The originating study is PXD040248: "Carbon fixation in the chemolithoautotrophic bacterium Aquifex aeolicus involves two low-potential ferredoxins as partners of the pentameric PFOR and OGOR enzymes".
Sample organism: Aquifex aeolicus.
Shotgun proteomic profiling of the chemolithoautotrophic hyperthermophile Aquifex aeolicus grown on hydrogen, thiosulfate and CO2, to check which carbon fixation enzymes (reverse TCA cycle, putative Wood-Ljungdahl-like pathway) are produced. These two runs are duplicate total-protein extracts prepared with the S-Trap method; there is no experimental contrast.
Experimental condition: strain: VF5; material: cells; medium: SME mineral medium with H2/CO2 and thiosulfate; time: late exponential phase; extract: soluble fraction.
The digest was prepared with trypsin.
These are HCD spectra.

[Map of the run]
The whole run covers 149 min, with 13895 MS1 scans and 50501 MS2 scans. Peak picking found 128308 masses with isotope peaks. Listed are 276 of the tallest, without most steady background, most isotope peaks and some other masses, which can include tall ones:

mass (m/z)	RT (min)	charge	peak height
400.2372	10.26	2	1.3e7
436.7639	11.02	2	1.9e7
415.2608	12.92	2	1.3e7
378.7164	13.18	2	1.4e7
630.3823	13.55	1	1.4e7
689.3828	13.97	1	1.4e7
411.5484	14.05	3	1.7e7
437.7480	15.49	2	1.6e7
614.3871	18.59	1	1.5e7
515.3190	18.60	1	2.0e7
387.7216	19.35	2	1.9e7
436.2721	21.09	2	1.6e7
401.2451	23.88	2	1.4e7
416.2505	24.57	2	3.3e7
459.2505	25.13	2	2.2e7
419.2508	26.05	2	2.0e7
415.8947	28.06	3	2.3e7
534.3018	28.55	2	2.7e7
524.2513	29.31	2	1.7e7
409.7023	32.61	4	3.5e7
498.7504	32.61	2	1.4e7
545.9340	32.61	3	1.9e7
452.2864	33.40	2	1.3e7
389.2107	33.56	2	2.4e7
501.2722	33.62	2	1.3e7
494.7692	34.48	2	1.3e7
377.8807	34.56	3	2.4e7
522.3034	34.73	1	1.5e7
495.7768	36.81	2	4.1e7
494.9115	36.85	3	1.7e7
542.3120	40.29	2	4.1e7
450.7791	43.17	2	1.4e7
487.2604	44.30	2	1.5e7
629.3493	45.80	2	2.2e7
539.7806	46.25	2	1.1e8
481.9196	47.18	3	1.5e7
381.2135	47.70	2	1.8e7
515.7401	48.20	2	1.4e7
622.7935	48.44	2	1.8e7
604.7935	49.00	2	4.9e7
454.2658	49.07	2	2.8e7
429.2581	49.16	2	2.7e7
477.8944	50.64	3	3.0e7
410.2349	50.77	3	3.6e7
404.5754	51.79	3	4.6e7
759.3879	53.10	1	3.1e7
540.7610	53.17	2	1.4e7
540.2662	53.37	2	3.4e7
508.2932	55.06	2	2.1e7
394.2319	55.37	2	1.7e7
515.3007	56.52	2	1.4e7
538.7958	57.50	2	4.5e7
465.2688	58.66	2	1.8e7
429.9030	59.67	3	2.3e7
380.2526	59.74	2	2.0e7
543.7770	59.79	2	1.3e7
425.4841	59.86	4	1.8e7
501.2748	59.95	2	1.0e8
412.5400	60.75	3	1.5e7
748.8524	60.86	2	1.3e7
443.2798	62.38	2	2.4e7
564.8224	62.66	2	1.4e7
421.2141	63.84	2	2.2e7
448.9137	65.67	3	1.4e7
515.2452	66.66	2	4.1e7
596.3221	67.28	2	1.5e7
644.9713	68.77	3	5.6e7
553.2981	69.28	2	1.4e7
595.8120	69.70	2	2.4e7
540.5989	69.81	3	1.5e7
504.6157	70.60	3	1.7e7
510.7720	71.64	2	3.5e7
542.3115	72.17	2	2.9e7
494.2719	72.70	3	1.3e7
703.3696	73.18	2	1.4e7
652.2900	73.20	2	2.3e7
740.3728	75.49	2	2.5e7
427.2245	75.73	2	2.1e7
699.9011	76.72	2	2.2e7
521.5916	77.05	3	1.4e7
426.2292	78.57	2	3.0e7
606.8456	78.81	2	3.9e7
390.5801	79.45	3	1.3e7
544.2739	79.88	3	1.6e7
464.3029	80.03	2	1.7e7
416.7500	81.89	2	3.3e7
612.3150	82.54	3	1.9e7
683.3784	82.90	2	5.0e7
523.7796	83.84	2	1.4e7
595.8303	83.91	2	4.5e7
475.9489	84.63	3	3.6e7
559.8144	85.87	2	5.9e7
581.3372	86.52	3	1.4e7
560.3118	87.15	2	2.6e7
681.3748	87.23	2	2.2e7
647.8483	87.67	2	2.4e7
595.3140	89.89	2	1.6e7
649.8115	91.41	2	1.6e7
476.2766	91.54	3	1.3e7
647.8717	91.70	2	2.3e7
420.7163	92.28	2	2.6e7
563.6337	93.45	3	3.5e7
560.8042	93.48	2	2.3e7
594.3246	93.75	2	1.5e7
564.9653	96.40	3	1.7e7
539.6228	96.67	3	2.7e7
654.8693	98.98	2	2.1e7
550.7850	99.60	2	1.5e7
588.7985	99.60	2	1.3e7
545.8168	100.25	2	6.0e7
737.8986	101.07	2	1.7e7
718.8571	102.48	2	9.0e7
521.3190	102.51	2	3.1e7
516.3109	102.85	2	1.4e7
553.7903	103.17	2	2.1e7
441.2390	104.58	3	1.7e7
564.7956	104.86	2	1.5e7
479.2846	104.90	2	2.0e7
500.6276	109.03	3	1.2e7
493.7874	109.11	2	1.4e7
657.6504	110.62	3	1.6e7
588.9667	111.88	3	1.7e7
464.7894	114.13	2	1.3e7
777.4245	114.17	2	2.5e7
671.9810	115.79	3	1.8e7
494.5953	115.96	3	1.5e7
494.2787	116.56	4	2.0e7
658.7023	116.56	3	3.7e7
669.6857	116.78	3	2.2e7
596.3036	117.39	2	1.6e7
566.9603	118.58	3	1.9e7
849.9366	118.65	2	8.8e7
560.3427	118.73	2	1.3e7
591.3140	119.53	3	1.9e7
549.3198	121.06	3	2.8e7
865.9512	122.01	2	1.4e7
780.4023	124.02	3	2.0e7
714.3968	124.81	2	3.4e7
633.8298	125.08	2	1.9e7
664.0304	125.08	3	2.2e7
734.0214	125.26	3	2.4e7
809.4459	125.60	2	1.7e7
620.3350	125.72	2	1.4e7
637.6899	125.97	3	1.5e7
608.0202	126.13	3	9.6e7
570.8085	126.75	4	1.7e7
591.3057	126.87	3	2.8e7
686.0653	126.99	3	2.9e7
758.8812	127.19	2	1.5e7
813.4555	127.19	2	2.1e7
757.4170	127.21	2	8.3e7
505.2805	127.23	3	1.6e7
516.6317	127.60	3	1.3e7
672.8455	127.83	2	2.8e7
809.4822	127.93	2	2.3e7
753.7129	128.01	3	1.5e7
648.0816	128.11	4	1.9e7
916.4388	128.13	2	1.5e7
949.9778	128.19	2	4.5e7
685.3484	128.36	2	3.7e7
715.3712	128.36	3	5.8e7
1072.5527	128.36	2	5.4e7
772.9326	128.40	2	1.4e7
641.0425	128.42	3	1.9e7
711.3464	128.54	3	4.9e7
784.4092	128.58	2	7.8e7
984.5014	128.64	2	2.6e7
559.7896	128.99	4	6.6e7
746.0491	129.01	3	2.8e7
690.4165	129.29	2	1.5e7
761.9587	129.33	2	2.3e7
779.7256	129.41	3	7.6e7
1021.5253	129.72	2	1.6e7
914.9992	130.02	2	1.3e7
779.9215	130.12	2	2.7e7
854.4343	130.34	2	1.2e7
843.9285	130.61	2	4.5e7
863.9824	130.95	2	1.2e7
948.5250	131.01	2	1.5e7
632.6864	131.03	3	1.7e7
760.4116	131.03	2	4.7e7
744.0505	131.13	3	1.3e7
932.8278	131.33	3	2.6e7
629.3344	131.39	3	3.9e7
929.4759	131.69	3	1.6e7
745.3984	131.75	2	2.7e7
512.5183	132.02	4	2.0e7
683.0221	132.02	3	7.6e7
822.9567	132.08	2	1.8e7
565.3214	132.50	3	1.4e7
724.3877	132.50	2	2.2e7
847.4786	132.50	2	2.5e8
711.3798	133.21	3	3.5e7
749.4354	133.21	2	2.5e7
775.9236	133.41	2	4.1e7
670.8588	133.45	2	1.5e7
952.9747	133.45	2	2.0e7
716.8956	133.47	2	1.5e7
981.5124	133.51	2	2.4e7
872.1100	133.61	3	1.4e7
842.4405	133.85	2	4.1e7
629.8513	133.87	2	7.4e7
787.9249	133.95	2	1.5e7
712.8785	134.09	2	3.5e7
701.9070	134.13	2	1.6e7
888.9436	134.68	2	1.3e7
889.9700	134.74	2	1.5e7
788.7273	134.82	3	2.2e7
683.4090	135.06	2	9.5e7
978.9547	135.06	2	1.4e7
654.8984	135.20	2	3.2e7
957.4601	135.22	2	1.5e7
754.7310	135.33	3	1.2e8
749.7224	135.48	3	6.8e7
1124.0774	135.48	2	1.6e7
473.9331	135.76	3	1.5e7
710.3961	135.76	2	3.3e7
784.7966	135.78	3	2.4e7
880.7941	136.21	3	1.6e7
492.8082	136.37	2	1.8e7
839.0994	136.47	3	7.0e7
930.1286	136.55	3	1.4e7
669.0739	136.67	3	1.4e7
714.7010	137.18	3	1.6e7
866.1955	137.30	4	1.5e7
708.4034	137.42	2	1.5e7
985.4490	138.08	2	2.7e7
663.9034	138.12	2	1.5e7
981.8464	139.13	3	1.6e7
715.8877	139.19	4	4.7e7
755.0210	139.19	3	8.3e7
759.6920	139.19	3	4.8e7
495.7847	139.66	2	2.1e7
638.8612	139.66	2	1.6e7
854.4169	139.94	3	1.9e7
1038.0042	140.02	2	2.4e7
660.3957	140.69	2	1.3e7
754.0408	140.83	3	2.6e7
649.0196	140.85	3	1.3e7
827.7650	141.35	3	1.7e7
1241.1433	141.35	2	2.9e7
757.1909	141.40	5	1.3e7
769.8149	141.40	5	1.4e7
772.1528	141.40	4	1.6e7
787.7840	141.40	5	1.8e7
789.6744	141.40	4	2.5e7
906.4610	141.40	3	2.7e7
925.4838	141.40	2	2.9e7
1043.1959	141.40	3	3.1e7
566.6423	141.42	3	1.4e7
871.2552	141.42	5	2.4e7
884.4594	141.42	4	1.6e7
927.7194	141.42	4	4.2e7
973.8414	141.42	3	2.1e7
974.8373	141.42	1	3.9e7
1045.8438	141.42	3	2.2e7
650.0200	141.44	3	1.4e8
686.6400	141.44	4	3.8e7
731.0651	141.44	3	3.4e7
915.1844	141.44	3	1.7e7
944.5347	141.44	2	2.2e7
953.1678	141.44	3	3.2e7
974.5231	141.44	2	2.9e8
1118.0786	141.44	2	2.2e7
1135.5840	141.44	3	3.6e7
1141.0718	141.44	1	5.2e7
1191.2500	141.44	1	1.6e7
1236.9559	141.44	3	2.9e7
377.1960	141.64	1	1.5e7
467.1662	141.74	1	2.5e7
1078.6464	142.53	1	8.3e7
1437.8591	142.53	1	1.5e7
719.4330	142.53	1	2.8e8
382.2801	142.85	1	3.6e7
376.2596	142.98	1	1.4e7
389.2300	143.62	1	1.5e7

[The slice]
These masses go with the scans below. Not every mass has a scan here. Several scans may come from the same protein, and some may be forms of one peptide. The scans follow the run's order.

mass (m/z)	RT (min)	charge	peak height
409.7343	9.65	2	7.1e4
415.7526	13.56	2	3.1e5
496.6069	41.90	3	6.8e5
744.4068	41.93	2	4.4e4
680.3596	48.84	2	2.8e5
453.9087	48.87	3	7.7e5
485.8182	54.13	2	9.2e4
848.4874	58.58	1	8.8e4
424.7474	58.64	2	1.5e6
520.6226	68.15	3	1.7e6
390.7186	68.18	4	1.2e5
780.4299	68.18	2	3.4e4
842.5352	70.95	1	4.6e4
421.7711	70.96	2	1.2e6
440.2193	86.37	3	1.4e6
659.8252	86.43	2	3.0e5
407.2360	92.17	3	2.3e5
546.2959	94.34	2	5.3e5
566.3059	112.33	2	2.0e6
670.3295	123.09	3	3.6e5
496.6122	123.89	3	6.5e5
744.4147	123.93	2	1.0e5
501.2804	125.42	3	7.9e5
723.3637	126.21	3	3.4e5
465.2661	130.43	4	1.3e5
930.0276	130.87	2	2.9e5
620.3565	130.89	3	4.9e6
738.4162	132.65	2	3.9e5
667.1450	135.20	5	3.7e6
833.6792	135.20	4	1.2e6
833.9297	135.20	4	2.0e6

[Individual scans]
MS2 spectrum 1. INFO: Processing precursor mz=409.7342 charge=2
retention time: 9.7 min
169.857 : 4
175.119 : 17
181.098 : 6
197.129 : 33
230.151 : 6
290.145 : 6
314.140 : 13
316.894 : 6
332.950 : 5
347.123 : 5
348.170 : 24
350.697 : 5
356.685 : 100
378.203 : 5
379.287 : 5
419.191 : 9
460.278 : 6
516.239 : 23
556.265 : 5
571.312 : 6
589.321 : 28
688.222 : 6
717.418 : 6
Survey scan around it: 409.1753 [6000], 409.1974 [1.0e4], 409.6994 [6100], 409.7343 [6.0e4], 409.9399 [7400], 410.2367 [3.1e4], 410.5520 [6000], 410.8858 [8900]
Fragment annotation: 230.151 b2, 350.697 y6-NH3^2+, 460.278 y4, 571.312 y5-H2O, 589.321 y5, 717.418 y6
Peptide: TKEEALK [80%]; or something else [20%]

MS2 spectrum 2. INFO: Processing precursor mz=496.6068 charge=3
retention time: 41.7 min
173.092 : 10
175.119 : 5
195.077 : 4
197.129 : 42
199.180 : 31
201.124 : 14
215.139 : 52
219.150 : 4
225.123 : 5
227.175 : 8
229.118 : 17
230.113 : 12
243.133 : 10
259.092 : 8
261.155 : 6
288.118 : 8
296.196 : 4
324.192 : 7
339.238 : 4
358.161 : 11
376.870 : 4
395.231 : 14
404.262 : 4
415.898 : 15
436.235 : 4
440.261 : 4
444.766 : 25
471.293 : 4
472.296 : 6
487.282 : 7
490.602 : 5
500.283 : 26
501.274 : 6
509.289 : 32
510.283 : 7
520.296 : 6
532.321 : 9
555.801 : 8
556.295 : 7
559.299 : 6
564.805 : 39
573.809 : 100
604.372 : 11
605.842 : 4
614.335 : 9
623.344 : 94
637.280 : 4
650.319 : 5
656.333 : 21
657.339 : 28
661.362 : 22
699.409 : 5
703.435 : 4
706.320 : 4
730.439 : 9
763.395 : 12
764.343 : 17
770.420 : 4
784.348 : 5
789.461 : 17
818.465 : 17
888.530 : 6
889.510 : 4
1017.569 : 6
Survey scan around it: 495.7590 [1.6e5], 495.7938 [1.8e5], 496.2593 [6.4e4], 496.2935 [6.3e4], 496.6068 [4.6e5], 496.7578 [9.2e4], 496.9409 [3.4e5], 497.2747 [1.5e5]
Fragment annotation: 201.124 int(VE-CO), 215.139 a2, 225.123 b2-H2O, 229.118 int(VE), 230.113 int(QT), 243.133 b2, 259.092 int(EE), 324.192 b3-H2O, 358.161 int(VEE), 395.231 y6^2+, 404.262 y3, 415.898 y10^3+, 444.766 y7^2+, 490.602 prec-H2O^3+, 500.283 y8-H2O^2+, 509.289 y8^2+, 532.321 y4, 564.805 y9-H2O^2+, 573.809 y9^2+, 614.335 y10-H2O^2+, 623.344 y10^2+, 661.362 y5, 789.461 y6, 888.530 y7, 1017.569 y8
Peptide: EIVEEVKEQTRK [99%]

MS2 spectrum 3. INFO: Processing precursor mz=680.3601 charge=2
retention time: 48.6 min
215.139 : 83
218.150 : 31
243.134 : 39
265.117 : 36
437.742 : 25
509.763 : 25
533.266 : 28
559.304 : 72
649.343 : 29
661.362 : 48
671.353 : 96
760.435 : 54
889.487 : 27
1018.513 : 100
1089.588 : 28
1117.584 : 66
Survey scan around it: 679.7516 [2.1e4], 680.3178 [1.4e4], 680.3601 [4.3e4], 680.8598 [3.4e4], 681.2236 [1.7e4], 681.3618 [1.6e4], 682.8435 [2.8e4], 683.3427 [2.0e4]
Compared with scan 2, the neutral mass is about 128.09 Da lighter. Shared peaks include scan 2's b2. Moved by the same mass, divided by the ion's charge: that scan's y5 to 533.266 (y4 here), y6 to 661.362 (y5 here), y7 to 760.435 (y6 here), y8 to 889.487 (y7 here), y9^2+ to 509.763 (y8^2+ here).
Fragment annotation: 215.139 a2, 243.134 b2, 509.763 y8^2+, 533.266 y4, 559.304 y9^2+, 661.362 y5, 671.353 prec-H2O^2+, 760.435 y6, 889.487 y7, 1018.513 y8, 1117.584 y9
Peptide: EIVEEVKEQTR [99%]

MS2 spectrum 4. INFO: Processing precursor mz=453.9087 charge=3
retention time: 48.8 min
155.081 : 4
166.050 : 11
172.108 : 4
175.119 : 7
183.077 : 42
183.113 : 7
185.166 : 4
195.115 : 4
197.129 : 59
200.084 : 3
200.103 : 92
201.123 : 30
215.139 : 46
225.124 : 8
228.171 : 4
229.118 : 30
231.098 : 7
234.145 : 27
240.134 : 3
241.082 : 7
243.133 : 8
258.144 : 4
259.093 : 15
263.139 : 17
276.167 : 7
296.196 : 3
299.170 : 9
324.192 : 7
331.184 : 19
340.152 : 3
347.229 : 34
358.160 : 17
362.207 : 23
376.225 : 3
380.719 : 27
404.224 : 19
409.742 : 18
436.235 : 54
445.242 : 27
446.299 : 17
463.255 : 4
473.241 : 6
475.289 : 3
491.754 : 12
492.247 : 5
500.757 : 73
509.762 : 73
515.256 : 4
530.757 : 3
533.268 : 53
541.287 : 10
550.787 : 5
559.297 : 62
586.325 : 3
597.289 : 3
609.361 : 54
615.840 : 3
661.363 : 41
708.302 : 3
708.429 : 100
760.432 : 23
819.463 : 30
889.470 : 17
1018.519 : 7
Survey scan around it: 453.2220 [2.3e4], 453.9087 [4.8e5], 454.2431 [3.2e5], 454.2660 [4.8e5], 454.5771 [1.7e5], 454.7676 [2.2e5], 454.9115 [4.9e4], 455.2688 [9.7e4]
Same neutral mass as scan 3, in a different charge state and at about the same time. Shared peaks include scan 3's b2, y4, y5, y6, y7, y8, y8^2+ and y9^2+.
Fragment annotation: 175.119 y1, 201.123 int(VE-CO), 215.139 a2, 225.124 b2-H2O, 228.171 int(VK), 229.118 int(VE), 231.098 int(EE-CO), 240.134 int(KE-H2O), 241.082 int(EE-H2O), 243.133 b2, 258.144 int(KE), 259.093 int(EE), 276.167 y2, 324.192 b3-H2O, 331.184 y5^2+, 340.152 int(VEE-H2O), 358.160 int(VEE), 380.719 y6^2+, 404.224 y3, 436.235 y7-H2O^2+, 445.242 y7^2+, 500.757 y8-H2O^2+, 509.762 y8^2+, 515.256 y4-H2O, 533.268 y4, 550.787 y9-NH3^2+, 559.297 y9^2+, 615.840 y10^2+, 661.363 y5, 760.432 y6, 889.470 y7, 1018.519 y8
Peptide: EIVEEVKEQTR [99%]
Probable second peptide in the scan: AQVYVLSK (2+, m/z 454.27): 200.103 b2, 234.145 y2, 299.170 b3, 347.229 y3, 446.299 y4, 609.361 y5, 708.429 y6

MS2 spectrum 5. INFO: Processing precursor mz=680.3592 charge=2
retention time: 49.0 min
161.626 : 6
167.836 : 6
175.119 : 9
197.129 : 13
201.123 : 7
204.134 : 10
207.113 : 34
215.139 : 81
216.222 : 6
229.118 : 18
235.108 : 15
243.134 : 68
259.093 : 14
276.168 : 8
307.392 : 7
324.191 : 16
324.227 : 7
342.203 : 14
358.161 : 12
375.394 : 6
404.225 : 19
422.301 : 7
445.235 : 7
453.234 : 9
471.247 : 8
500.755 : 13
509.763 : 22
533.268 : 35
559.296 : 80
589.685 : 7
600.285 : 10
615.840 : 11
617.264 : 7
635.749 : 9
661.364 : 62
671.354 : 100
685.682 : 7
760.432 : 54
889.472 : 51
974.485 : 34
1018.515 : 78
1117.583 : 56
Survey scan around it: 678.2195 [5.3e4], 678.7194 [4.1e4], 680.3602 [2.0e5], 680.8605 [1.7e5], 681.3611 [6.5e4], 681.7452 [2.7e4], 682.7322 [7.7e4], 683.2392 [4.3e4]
The same neutral mass as scan 4, in a different charge state and at about the same time. Recurring here: scan 4's y5, y6, y7, y7^2+, y8, y8^2+, y9^2+ and y10^2+.
Fragment annotation: 175.119 y1, 201.123 int(VE-CO), 215.139 a2, 229.118 int(VE), 243.134 b2, 259.093 int(EE), 276.168 y2, 324.191 b3-H2O, 342.203 b3, 358.161 int(VEE), 404.225 y3, 445.235 y7^2+, 453.234 b4-H2O, 471.247 b4, 500.755 y8-H2O^2+, 509.763 y8^2+, 533.268 y4, 559.296 y9^2+, 600.285 b5, 615.840 y10^2+, 661.364 y5, 671.354 prec-H2O^2+, 760.432 y6, 889.472 y7, 1018.515 y8, 1117.583 y9
Peptide: EIVEEVKEQTR [99%]

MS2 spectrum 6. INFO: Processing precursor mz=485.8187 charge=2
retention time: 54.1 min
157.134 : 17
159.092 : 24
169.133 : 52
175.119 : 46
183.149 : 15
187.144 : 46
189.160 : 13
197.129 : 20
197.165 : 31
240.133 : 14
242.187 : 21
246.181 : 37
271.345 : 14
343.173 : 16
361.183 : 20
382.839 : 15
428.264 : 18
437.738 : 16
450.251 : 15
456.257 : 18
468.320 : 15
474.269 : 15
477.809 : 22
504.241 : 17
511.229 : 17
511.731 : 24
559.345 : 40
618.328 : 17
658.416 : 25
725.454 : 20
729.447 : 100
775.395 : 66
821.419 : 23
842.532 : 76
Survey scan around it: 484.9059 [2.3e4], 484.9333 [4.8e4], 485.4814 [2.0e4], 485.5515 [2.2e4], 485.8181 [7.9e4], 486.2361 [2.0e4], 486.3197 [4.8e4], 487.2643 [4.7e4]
Fragment annotation: 242.187 b2, 246.181 y2, 559.345 y5, 658.416 y6, 725.454 b7, 729.447 y7, 842.532 y8
Peptide: KLAVALEVK [99%]

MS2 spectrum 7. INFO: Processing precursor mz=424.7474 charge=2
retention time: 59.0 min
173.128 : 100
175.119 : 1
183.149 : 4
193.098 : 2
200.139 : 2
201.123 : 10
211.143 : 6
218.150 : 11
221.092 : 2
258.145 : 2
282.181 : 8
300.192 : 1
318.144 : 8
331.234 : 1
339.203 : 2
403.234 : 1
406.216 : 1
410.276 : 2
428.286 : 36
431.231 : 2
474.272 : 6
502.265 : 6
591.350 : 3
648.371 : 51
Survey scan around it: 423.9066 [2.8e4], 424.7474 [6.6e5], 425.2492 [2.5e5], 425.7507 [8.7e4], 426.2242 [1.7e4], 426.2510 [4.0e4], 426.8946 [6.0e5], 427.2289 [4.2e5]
Fragment annotation: 173.128 a2, 183.149 int(PL-CO), 193.098 int(GY-CO), 200.139 y2-H2O, 201.123 b2, 211.143 int(PL), 218.150 y2, 221.092 int(GY), 258.145 b3, 282.181 int(PLA), 318.144 int(GYP), 331.234 y3, 410.276 y4-H2O, 428.286 y4, 431.231 int(IGYP), 591.350 y5, 648.371 y6
Peptide: SIGYPLAK [99%]

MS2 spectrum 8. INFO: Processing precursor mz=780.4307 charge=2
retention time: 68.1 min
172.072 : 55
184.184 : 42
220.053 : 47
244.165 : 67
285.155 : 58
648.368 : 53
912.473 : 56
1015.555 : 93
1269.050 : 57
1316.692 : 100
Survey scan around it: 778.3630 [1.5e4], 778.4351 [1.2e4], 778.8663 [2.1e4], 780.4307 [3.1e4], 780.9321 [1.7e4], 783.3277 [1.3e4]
Fragment annotation: 172.072 b2, 244.165 y2, 285.155 b3, 1015.555 y9, 1316.692 b12
Peptide: GNLFISVADRDKPK [90%]

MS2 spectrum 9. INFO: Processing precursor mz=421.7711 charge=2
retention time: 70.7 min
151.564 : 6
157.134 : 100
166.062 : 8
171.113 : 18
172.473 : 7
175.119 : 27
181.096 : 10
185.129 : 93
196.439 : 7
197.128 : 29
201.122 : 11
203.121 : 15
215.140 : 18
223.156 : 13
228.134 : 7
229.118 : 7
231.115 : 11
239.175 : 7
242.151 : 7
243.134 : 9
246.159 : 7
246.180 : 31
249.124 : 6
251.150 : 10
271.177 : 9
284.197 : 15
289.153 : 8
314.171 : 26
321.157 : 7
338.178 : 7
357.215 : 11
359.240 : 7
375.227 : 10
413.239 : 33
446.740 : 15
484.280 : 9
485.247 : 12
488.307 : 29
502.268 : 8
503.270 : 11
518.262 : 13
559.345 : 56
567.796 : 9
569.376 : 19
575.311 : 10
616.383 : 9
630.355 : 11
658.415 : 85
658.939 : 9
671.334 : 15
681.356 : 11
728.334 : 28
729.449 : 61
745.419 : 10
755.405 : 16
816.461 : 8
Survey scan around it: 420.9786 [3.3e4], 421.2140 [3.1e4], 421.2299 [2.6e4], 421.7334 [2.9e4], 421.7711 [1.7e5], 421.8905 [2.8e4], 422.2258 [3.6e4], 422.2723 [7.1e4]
Compared with scan 6, the neutral mass is about 128.10 Da lighter. Shared peaks include that scan's y2, y5, y6 and y7.
Fragment annotation: 157.134 a2, 171.113 int(AV), 185.129 b2, 201.122 int(EV-CO), 215.140 int(LE-CO), 229.118 int(EV), 242.151 int(AVA), 243.134 int(LE), 246.180 y2, 284.197 b3, 314.171 int(ALE), 357.215 y3-H2O, 375.227 y3, 413.239 int(VALE), 488.307 y4, 559.345 y5, 658.415 y6, 729.449 y7
Peptide: LAVALEVK [99%]

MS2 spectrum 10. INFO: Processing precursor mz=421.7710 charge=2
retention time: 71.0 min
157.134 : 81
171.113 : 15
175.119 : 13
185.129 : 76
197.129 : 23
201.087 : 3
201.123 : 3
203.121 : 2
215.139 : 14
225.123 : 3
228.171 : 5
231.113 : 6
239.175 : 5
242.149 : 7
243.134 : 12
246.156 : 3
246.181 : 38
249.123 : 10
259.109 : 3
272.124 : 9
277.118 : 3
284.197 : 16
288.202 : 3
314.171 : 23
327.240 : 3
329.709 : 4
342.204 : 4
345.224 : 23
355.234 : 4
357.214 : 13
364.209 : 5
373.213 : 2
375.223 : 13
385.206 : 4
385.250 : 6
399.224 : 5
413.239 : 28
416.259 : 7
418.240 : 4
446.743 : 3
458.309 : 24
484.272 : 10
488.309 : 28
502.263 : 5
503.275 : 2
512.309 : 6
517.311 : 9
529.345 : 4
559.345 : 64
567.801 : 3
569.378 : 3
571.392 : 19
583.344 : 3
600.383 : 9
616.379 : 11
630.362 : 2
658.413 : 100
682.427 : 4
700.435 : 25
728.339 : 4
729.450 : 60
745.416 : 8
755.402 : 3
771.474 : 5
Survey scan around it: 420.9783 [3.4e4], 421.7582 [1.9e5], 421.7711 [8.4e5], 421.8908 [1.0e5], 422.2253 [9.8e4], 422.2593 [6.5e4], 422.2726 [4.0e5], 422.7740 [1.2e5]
The same precursor as scan 9 and at about the same time. Shared peaks include scan 9's b2, b3, y2, y3, y4, y5, y6 and y7.
Fragment annotation: 157.134 a2, 171.113 int(AV), 185.129 b2, 215.139 int(LE-CO), 225.123 int(LE-H2O), 228.171 y2-H2O, 242.149 int(AVA), 243.134 int(LE), 246.181 y2, 284.197 b3, 314.171 int(ALE), 327.240 a4, 329.709 y6^2+, 342.204 int(LEV), 355.234 b4, 357.214 y3-H2O, 375.223 y3, 413.239 int(VALE), 488.309 y4, 559.345 y5, 658.413 y6, 729.450 y7
Peptide: LAVALEVK [99%]
Probable second peptide in the scan: AAELLGIR (2+, m/z 421.76): 175.119 y1, 272.124 b3, 288.202 y2, 345.224 y3, 385.206 b4, 458.309 y4, 571.392 y5, 700.435 y6, 771.474 y7

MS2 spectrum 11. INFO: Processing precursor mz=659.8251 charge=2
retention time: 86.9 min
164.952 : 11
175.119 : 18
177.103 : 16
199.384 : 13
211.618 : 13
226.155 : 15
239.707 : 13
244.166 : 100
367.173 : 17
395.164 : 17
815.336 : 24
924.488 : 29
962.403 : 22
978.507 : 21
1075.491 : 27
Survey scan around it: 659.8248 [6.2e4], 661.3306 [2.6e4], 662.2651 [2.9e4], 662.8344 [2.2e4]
Fragment annotation: 226.155 y2-H2O, 244.166 y2, 815.336 b8, 924.488 y8, 962.403 b9, 1075.491 b10
Peptide: GEAHFASDFLPK [90%]

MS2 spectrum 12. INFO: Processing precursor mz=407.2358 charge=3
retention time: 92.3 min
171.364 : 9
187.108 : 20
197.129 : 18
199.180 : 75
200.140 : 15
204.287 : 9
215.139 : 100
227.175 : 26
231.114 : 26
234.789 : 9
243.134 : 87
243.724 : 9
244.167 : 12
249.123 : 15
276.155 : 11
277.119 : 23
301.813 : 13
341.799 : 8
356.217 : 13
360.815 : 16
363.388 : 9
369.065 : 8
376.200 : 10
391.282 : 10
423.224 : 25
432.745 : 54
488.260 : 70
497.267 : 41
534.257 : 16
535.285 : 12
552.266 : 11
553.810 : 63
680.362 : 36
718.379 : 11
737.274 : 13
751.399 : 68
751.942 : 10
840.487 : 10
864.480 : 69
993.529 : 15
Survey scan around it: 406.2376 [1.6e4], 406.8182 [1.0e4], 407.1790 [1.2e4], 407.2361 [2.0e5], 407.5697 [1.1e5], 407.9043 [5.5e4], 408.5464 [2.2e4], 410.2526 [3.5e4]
Fragment annotation: 199.180 a2, 200.140 int(AK), 215.139 int(LE-CO), 227.175 b2, 243.134 int(LE), 249.123 int(EF-CO), 276.155 y2, 277.119 int(EF), 356.217 b3, 376.200 y6^2+, 423.224 y3, 432.745 y7^2+, 488.260 y8-H2O^2+, 497.267 y8^2+, 534.257 y4-H2O, 552.266 y4, 553.810 y9^2+, 680.362 y5, 751.399 y6, 864.480 y7, 993.529 y8
Peptide: ILELAKEFEK [99%]

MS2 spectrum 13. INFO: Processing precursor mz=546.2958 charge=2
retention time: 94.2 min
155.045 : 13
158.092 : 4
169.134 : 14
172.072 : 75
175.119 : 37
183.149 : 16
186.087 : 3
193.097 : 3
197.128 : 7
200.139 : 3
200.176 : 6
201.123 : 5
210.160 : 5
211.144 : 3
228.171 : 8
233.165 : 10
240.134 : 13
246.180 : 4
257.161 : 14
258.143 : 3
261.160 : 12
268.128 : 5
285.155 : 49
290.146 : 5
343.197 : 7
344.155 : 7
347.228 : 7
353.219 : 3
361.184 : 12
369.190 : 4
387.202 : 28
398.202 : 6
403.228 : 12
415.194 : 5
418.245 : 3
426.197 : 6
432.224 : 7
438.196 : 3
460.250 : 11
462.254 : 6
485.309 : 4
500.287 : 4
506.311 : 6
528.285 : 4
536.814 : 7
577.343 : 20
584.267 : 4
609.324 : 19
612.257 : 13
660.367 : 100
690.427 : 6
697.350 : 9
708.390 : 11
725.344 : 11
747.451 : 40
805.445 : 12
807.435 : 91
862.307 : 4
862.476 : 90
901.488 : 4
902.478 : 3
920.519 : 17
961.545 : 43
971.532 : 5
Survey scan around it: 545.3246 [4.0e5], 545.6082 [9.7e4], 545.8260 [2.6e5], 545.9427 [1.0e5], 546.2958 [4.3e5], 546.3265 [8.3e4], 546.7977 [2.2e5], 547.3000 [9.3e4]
Fragment annotation: 155.045 b2-NH3, 158.092 y1-NH3, 172.072 b2, 175.119 y1, 201.123 int(IS), 233.165 int(LF-CO), 240.134 int(SVA-H2O), 257.161 a3, 258.143 int(SVA), 261.160 int(LF), 268.128 b3-NH3, 285.155 b3, 290.146 y2, 344.155 y3-NH3, 361.184 y3, 415.194 b4-NH3, 432.224 b4, 460.250 y4, 528.285 b5-NH3, 660.367 y6, 807.435 y7, 920.519 y8
Peptide: GNLFISVADR [99%]
Probable second peptide in the scan: KVDGLAAFLR (2+, m/z 545.32): 228.171 b2, 343.197 b3, 506.311 y4, 577.343 y5, 690.427 y6, 747.451 y7, 862.476 y8, 961.545 y9

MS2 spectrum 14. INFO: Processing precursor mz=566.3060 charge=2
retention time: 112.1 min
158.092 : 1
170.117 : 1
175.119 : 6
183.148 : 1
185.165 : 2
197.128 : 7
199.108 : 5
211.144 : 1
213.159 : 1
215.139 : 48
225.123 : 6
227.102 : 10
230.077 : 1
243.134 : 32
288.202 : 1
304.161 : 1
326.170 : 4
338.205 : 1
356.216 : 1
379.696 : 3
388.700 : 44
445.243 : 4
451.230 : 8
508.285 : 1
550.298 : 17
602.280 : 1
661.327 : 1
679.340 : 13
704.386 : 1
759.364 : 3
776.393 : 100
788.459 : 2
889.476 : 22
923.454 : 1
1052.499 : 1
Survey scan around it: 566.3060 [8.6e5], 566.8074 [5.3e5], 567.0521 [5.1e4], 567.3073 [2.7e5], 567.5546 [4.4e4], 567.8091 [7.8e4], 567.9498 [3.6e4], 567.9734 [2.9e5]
Fragment annotation: 158.092 y1-NH3, 175.119 y1, 183.148 int(LP-CO), 199.108 int(PE-CO), 211.144 int(LP), 215.139 a2, 225.123 b2-H2O, 227.102 int(PE), 243.134 b2, 304.161 y2, 326.170 int(PEV), 338.205 b3-H2O, 356.216 b3, 379.696 y6-H2O^2+, 388.700 y6^2+, 445.243 y7^2+, 451.230 y3, 550.298 y4, 602.280 int(PEVFE), 661.327 y5-H2O, 679.340 y5, 759.364 y6-NH3, 776.393 y6, 889.476 y7
Peptide: EILPEVFER [99%]

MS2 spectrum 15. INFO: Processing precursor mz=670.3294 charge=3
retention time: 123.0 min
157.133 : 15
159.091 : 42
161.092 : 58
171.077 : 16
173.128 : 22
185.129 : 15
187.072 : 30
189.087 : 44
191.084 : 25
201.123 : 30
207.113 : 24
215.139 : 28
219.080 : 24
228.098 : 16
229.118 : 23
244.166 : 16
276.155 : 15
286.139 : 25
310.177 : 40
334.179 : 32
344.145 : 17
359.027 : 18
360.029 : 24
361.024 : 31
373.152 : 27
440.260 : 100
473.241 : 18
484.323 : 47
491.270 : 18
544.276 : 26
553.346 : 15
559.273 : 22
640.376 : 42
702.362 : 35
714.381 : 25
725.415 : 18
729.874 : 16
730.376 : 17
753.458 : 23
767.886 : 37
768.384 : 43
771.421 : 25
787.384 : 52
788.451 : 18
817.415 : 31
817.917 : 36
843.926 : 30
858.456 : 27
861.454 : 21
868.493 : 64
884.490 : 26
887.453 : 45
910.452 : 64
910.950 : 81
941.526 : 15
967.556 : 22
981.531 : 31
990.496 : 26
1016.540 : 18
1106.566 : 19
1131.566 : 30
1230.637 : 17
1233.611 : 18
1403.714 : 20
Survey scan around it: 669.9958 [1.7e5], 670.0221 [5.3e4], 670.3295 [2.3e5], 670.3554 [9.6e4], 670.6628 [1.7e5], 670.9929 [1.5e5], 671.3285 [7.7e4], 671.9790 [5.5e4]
Fragment annotation: 161.092 a2, 171.077 b2-H2O, 189.087 b2, 228.098 b3-H2O, 286.139 int(GEV), 310.177 y2, 473.241 y3, 544.276 y4, 702.362 y12^2+, 714.381 y6, 767.886 y13^2+, 768.384 b15^2+, 817.415 y14^2+, 817.917 y14^2+ iso1, 861.454 y7, 910.452 y16^2+, 910.950 y16^2+ iso1, 990.496 y8, 1233.611 y10, 1403.714 y12
Peptide: STGEVMGIDKEFGLAYYK isolated at M+1 [99%]

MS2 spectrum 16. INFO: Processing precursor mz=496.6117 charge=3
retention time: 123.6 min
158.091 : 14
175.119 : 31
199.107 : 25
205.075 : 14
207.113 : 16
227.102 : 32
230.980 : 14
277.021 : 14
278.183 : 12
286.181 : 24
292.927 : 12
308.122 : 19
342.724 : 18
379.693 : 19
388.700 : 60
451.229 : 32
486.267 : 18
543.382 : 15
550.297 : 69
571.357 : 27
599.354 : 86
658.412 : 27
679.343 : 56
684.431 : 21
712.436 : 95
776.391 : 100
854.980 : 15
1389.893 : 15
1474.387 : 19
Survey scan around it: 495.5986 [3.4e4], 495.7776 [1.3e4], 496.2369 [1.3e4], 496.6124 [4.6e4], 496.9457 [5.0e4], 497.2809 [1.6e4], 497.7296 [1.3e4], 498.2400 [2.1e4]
Compared with scan 14, this peptide measures about 356.22 Da heavier. The peaks in common include scan 14's y1, y3, y4, y5, y6 and y6^2+. Shifted by that mass: scan 14's b2 to 599.354 (b5 here), b3 to 712.436 (b6 here).
Fragment annotation: 158.091 y1-NH3, 175.119 y1, 199.107 int(PE-CO), 227.102 int(PE), 379.693 y6-H2O^2+, 388.700 y6^2+, 451.229 y3, 486.267 b4, 550.297 y4, 571.357 a5, 599.354 b5, 679.343 y5, 712.436 b6, 776.391 y6
Peptide: SLREILPEVFER [99%]

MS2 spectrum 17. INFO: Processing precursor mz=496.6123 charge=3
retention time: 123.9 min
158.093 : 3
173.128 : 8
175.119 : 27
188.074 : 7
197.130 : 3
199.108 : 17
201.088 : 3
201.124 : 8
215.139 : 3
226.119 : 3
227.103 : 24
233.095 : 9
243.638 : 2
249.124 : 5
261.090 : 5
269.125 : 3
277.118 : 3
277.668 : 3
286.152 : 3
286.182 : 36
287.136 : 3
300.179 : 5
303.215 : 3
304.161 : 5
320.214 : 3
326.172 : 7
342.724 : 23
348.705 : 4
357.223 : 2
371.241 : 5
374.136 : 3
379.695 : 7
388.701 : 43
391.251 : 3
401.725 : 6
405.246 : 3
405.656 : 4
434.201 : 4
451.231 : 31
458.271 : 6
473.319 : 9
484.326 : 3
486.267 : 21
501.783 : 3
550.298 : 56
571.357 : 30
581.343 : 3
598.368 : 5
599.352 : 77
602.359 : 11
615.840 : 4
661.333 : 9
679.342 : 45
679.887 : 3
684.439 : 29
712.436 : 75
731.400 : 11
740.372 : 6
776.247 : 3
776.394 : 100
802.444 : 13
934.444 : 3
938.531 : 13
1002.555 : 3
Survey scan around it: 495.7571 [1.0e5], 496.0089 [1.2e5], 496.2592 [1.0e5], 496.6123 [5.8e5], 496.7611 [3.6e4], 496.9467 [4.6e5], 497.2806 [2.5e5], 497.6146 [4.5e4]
Same precursor as scan 16 and at about the same time. The peaks in common include that scan's b5, b6, y1, y3, y4, y5, y6 and y6^2+.
Fragment annotation: 158.093 y1-NH3, 173.128 a2, 175.119 y1, 199.108 int(PE-CO), 201.124 b2, 226.119 y3^2+, 227.103 int(PE), 243.638 b4^2+, 249.124 int(FE-CO), 277.118 int(FE), 286.152 y2-H2O, 287.136 y2-NH3, 300.179 b5^2+, 304.161 y2, 326.172 int(PEV), 357.223 b3, 379.695 y6-H2O^2+, 388.701 y6^2+, 405.246 b7^2+, 434.201 y3-NH3, 451.231 y3, 458.271 a4, 486.267 b4, 501.783 y8^2+, 550.298 y4, 571.357 a5, 581.343 b5-H2O, 599.352 b5, 661.333 y5-H2O, 679.342 y5, 684.439 a6, 712.436 b6, 776.394 y6, 938.531 b8, 1002.555 y8
Peptide: SLREILPEVFER [99%]

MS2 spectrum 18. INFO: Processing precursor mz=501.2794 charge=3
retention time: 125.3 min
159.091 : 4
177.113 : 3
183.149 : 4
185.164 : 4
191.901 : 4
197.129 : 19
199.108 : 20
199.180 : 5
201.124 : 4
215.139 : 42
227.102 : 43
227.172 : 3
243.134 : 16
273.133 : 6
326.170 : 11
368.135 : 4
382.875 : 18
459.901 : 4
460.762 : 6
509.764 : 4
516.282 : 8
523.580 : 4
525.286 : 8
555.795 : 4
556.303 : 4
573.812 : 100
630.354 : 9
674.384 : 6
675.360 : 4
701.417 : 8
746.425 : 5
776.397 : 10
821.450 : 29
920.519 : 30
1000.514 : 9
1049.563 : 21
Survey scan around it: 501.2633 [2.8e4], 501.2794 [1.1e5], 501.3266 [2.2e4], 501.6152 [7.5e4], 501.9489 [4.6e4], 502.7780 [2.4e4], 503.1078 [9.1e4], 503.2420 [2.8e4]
Relative to scan 14, this peptide measures about 370.22 Da heavier. Shared peaks include that scan's b2. Moved by the same mass, divided by the ion's charge: that scan's y2 to 674.384 (y5 here), y3 to 821.450 (y6 here), y4 to 920.519 (y7 here), y5 to 1049.563 (y8 here), y6^2+ to 573.812 (y9^2+ here).
Fragment annotation: 199.108 int(PE-CO), 215.139 a2, 227.102 int(PE), 243.134 b2, 326.170 int(PEV), 382.875 y9^3+, 460.762 y7^2+, 516.282 y8-H2O^2+, 525.286 y8^2+, 573.812 y9^2+, 630.354 y10^2+, 674.384 y5, 821.450 y6, 920.519 y7, 1049.563 y8
Peptide: EILPEVFERLEK [99%]

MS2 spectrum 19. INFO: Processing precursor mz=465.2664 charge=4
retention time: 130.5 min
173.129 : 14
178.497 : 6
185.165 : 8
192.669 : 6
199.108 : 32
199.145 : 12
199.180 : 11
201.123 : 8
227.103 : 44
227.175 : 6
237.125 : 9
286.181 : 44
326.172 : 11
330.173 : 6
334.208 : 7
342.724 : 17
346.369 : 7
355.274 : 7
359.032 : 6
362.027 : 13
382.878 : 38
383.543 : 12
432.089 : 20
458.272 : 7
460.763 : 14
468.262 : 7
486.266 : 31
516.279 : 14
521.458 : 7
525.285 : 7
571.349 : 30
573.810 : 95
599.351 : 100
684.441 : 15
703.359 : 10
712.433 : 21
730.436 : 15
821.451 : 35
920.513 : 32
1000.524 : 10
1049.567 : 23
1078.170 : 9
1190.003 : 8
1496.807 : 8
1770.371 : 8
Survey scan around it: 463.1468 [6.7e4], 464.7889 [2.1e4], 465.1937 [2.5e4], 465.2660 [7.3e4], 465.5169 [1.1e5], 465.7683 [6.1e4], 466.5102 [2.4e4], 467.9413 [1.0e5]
Relative to scan 18, this peptide measures about 356.22 Da heavier. Shared peaks include that scan's y6, y7, y7^2+, y8, y8^2+, y9^2+ and y9^3+. Moved by the same mass: that scan's b2 to 599.351 (b5 here).
Fragment annotation: 173.129 a2, 199.108 int(PE-CO), 199.180 int(IL-CO), 201.123 b2, 227.103 int(PE), 227.175 int(IL), 326.172 int(PEV), 382.878 y9^3+, 458.272 y11^3+, 460.763 y7^2+, 468.262 b4-H2O, 486.266 b4, 516.279 y8-H2O^2+, 525.285 y8^2+, 573.810 y9^2+, 599.351 b5, 684.441 a6, 712.433 b6, 821.451 y6, 920.513 y7, 1049.567 y8
Peptide: SLREILPEVFERLEK [99%]

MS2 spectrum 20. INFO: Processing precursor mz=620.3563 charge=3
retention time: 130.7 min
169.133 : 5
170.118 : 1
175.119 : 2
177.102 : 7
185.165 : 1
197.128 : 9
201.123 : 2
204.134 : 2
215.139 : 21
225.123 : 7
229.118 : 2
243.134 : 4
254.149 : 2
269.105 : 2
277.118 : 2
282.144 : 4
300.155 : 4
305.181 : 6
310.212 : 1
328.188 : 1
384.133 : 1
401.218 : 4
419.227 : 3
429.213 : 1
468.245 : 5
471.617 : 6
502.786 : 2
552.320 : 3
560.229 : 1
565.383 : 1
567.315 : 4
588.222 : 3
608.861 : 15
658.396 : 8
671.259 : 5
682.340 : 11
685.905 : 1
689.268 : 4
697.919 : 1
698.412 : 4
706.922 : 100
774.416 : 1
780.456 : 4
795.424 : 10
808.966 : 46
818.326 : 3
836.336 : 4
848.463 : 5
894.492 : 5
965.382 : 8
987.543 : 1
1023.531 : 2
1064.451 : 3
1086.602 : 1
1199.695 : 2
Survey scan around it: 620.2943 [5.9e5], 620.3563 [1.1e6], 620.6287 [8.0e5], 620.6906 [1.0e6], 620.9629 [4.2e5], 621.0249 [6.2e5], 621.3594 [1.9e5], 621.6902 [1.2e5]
Fragment annotation: 169.133 int(PV-CO), 175.119 y1, 197.128 int(PV), 215.139 a2, 225.123 b2-H2O, 243.134 b2, 282.144 b3-H2O, 300.155 b3, 310.212 int(PVL), 401.218 int(GFPV), 429.213 b4-H2O, 502.786 y9^2+, 552.320 y10^2+, 565.383 int(PVLVR), 608.861 y11^2+, 658.396 y12^2+, 697.919 y13-H2O^2+, 698.412 y13-NH3^2+, 706.922 y13^2+, 780.456 y14^2+, 808.966 y15^2+, 848.463 y8, 987.543 y9-NH3, 1086.602 y10-NH3, 1199.695 y11-NH3
Peptide: EIGFPVLVRPSYVLGGR [99%]
Probable second peptide in the scan: MHDGFTFEVLDVYTGK (3+, m/z 620.29): 204.134 y2, 269.105 b2, 305.181 y3, 384.133 b3, 468.245 y4, 567.315 y5, 588.222 b5, 682.340 y6, 689.268 b6, 795.424 y7, 836.336 b7, 894.492 y8, 965.382 b8, 1023.531 y9, 1064.451 b9

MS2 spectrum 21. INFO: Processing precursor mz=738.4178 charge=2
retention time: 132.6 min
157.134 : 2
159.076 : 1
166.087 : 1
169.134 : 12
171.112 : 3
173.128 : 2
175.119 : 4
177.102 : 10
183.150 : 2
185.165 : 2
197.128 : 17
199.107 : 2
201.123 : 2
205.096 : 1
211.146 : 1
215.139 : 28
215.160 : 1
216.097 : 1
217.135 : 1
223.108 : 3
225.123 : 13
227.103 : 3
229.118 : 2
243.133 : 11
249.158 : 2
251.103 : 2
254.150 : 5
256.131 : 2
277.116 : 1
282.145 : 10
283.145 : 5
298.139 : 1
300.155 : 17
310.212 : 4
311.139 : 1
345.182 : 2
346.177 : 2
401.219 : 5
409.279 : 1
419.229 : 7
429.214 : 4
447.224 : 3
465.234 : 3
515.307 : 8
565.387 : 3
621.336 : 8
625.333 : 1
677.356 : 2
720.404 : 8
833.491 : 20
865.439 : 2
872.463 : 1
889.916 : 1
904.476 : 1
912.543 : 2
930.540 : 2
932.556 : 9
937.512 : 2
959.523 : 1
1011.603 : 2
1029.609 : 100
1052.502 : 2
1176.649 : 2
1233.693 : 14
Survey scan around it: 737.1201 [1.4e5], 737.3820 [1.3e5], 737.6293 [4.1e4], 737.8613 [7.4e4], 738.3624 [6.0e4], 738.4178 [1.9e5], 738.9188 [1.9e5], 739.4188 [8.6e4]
Against scan 20, this peptide measures about 383.23 Da lighter. Recurring here: scan 20's b2 and b3. Moved by the same mass, divided by the ion's charge: that scan's y8 to 465.234 (y4 here), y13^2+ to 515.307 (y9^2+ here).
Fragment annotation: 169.134 int(PV-CO), 171.112 int(IG), 177.102 int(GF-CO), 197.128 int(PV), 205.096 int(GF), 215.139 a2, 223.108 int(SY-CO), 225.123 b2-H2O, 243.133 b2, 251.103 int(SY), 282.145 b3-H2O, 300.155 b3, 310.212 int(PVL), 401.219 int(GFPV), 409.279 int(PVLV), 419.229 a4, 429.214 b4-H2O, 447.224 b4, 465.234 y4, 515.307 y9^2+, 621.336 y5, 625.333 b6-H2O, 720.404 y6, 833.491 y7, 932.556 y8, 1011.603 b9, 1029.609 y9, 1233.693 y11
Peptide: EIGFPVLVRPSYV [99%]

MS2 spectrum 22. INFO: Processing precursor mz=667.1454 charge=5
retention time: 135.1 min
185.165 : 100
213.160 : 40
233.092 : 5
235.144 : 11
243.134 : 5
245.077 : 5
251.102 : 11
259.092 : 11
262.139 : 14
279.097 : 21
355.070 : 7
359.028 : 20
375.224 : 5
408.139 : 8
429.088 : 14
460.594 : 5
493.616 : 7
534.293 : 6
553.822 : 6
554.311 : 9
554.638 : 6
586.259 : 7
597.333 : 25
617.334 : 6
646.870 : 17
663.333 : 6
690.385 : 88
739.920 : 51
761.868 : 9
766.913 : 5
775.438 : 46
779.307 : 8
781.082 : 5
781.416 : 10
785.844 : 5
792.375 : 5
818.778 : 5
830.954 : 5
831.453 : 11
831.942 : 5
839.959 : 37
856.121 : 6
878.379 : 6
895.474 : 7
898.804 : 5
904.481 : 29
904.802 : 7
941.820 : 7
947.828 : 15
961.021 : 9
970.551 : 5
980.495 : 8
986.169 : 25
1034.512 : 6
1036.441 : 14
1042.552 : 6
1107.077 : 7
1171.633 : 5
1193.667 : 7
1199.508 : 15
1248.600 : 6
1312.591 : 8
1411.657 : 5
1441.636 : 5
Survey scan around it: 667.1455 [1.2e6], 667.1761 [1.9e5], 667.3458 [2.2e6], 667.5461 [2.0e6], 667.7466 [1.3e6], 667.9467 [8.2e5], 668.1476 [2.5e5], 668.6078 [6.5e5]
Fragment annotation: 185.165 a2, 213.160 b2, 243.134 int(EL), 245.077 int(DE), 251.102 int(YD-CO), 259.092 int(EE), 262.139 y2, 279.097 int(YD), 375.224 y3, 408.139 int(YDE), 460.594 y12^3+, 493.616 y13^3+, 534.293 int(LKEY), 553.822 y9^2+, 597.333 y10^2+, 646.870 y11^2+, 690.385 y12^2+, 739.920 y13^2+, 775.438 y14^2+, 781.082 y20^3+, 781.416 y20^3+ iso1, 818.778 y21^3+, 830.954 y15-H2O^2+, 831.453 y15-NH3^2+, 839.959 y15^2+, 878.379 b7, 895.474 y16-H2O^2+, 904.481 y16^2+, 904.802 y23^3+, 947.828 y24^3+, 961.021 y17^2+, 986.169 y25^3+, 1042.552 y18^2+, 1107.077 y19^2+, 1193.667 y10, 1248.600 b10, 1411.657 b11
Peptide: IVYDEEELKEYLEEAVSVSHERPVLIDK [99%]

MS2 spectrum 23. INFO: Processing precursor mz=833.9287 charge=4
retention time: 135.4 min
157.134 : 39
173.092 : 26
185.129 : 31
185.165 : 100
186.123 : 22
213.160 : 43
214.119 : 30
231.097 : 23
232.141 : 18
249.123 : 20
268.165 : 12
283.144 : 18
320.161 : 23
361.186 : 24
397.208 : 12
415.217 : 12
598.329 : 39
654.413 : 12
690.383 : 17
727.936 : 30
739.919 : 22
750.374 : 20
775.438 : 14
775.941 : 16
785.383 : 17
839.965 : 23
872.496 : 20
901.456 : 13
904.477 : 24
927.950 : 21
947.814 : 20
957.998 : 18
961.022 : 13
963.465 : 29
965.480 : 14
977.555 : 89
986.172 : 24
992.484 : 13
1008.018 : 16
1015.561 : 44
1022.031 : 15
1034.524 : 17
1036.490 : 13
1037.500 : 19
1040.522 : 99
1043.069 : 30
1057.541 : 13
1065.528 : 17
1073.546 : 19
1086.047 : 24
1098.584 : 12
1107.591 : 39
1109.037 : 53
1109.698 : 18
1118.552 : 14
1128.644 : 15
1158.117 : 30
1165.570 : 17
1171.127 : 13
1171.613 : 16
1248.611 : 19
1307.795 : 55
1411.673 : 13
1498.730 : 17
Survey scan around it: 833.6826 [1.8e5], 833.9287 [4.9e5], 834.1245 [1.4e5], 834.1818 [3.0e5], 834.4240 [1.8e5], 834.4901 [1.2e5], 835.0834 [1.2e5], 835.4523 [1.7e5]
Fragment annotation: 185.165 a2, 213.160 b2, 690.383 y12^2+, 739.919 y13^2+, 775.438 y14^2+, 775.941 y14^2+ iso1, 839.965 y15^2+, 904.477 y16^2+, 947.814 y24^3+, 961.022 y17^2+, 986.172 y25^3+, 1040.522 y26^3+, 1073.546 y27^3+, 1098.584 y19-NH3^2+, 1171.127 y20^2+, 1248.611 b10, 1411.673 b11
Peptide: IVYDEEELKEYLEEAVSVSHERPVLIDK isolated at M+1 [90%]

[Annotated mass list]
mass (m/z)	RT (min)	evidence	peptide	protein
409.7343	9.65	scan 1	TKEEALK (uncertain)	carB2, if the peptide is right
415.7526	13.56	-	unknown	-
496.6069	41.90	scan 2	EIVEEVKEQTRK	carB2
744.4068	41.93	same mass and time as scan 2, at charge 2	EIVEEVKEQTRK	carB2
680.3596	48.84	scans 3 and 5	EIVEEVKEQTR	carB2
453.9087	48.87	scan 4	EIVEEVKEQTR	carB2
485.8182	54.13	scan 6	KLAVALEVK	carB2
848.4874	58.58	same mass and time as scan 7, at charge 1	SIGYPLAK	carB2
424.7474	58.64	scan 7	SIGYPLAK	carB2
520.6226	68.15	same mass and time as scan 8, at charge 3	GNLFISVADRDKPK	carB2
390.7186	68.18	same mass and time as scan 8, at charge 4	GNLFISVADRDKPK	carB2
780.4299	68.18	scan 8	GNLFISVADRDKPK	carB2
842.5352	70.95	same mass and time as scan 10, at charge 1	LAVALEVK	carB2
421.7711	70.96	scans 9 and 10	LAVALEVK	carB2
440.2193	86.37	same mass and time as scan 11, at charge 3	GEAHFASDFLPK	carB2
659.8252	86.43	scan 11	GEAHFASDFLPK	carB2
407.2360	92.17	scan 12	ILELAKEFEK	carB2
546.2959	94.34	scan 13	GNLFISVADR	carB2
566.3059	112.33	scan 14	EILPEVFER	carB2
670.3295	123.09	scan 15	STGEVMGIDKEFGLAYYK isolated at M+1	carB2
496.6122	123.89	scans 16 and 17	SLREILPEVFER	carB2
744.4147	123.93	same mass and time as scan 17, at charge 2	SLREILPEVFER	carB2
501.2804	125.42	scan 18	EILPEVFERLEK	carB2
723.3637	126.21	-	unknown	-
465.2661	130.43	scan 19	SLREILPEVFERLEK	carB2
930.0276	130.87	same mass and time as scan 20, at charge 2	EIGFPVLVRPSYVLGGR	carB2
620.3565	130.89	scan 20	EIGFPVLVRPSYVLGGR	carB2
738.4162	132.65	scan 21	EIGFPVLVRPSYV	carB2
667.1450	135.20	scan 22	IVYDEEELKEYLEEAVSVSHERPVLIDK	carB2
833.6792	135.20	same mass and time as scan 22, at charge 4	IVYDEEELKEYLEEAVSVSHERPVLIDK	carB2
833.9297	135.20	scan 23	IVYDEEELKEYLEEAVSVSHERPVLIDK isolated at M+1	carB2

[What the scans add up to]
- Scans 2, 3, 4, 5, 6, 7, 8, 9, 10, 11, 12, 13, 14, 15, 16, 17, 18, 19, 20, 21, 22 and 23: 17 peptides of Carbamoyl phosphate synthase large chain, C-terminal section (carB2, O67233). These scans cover residues 150-166, 170-197, 247-266, 299-306, 316-342, 372-389 and 402-425 of its 537 residues. Scan 1 may belong here too.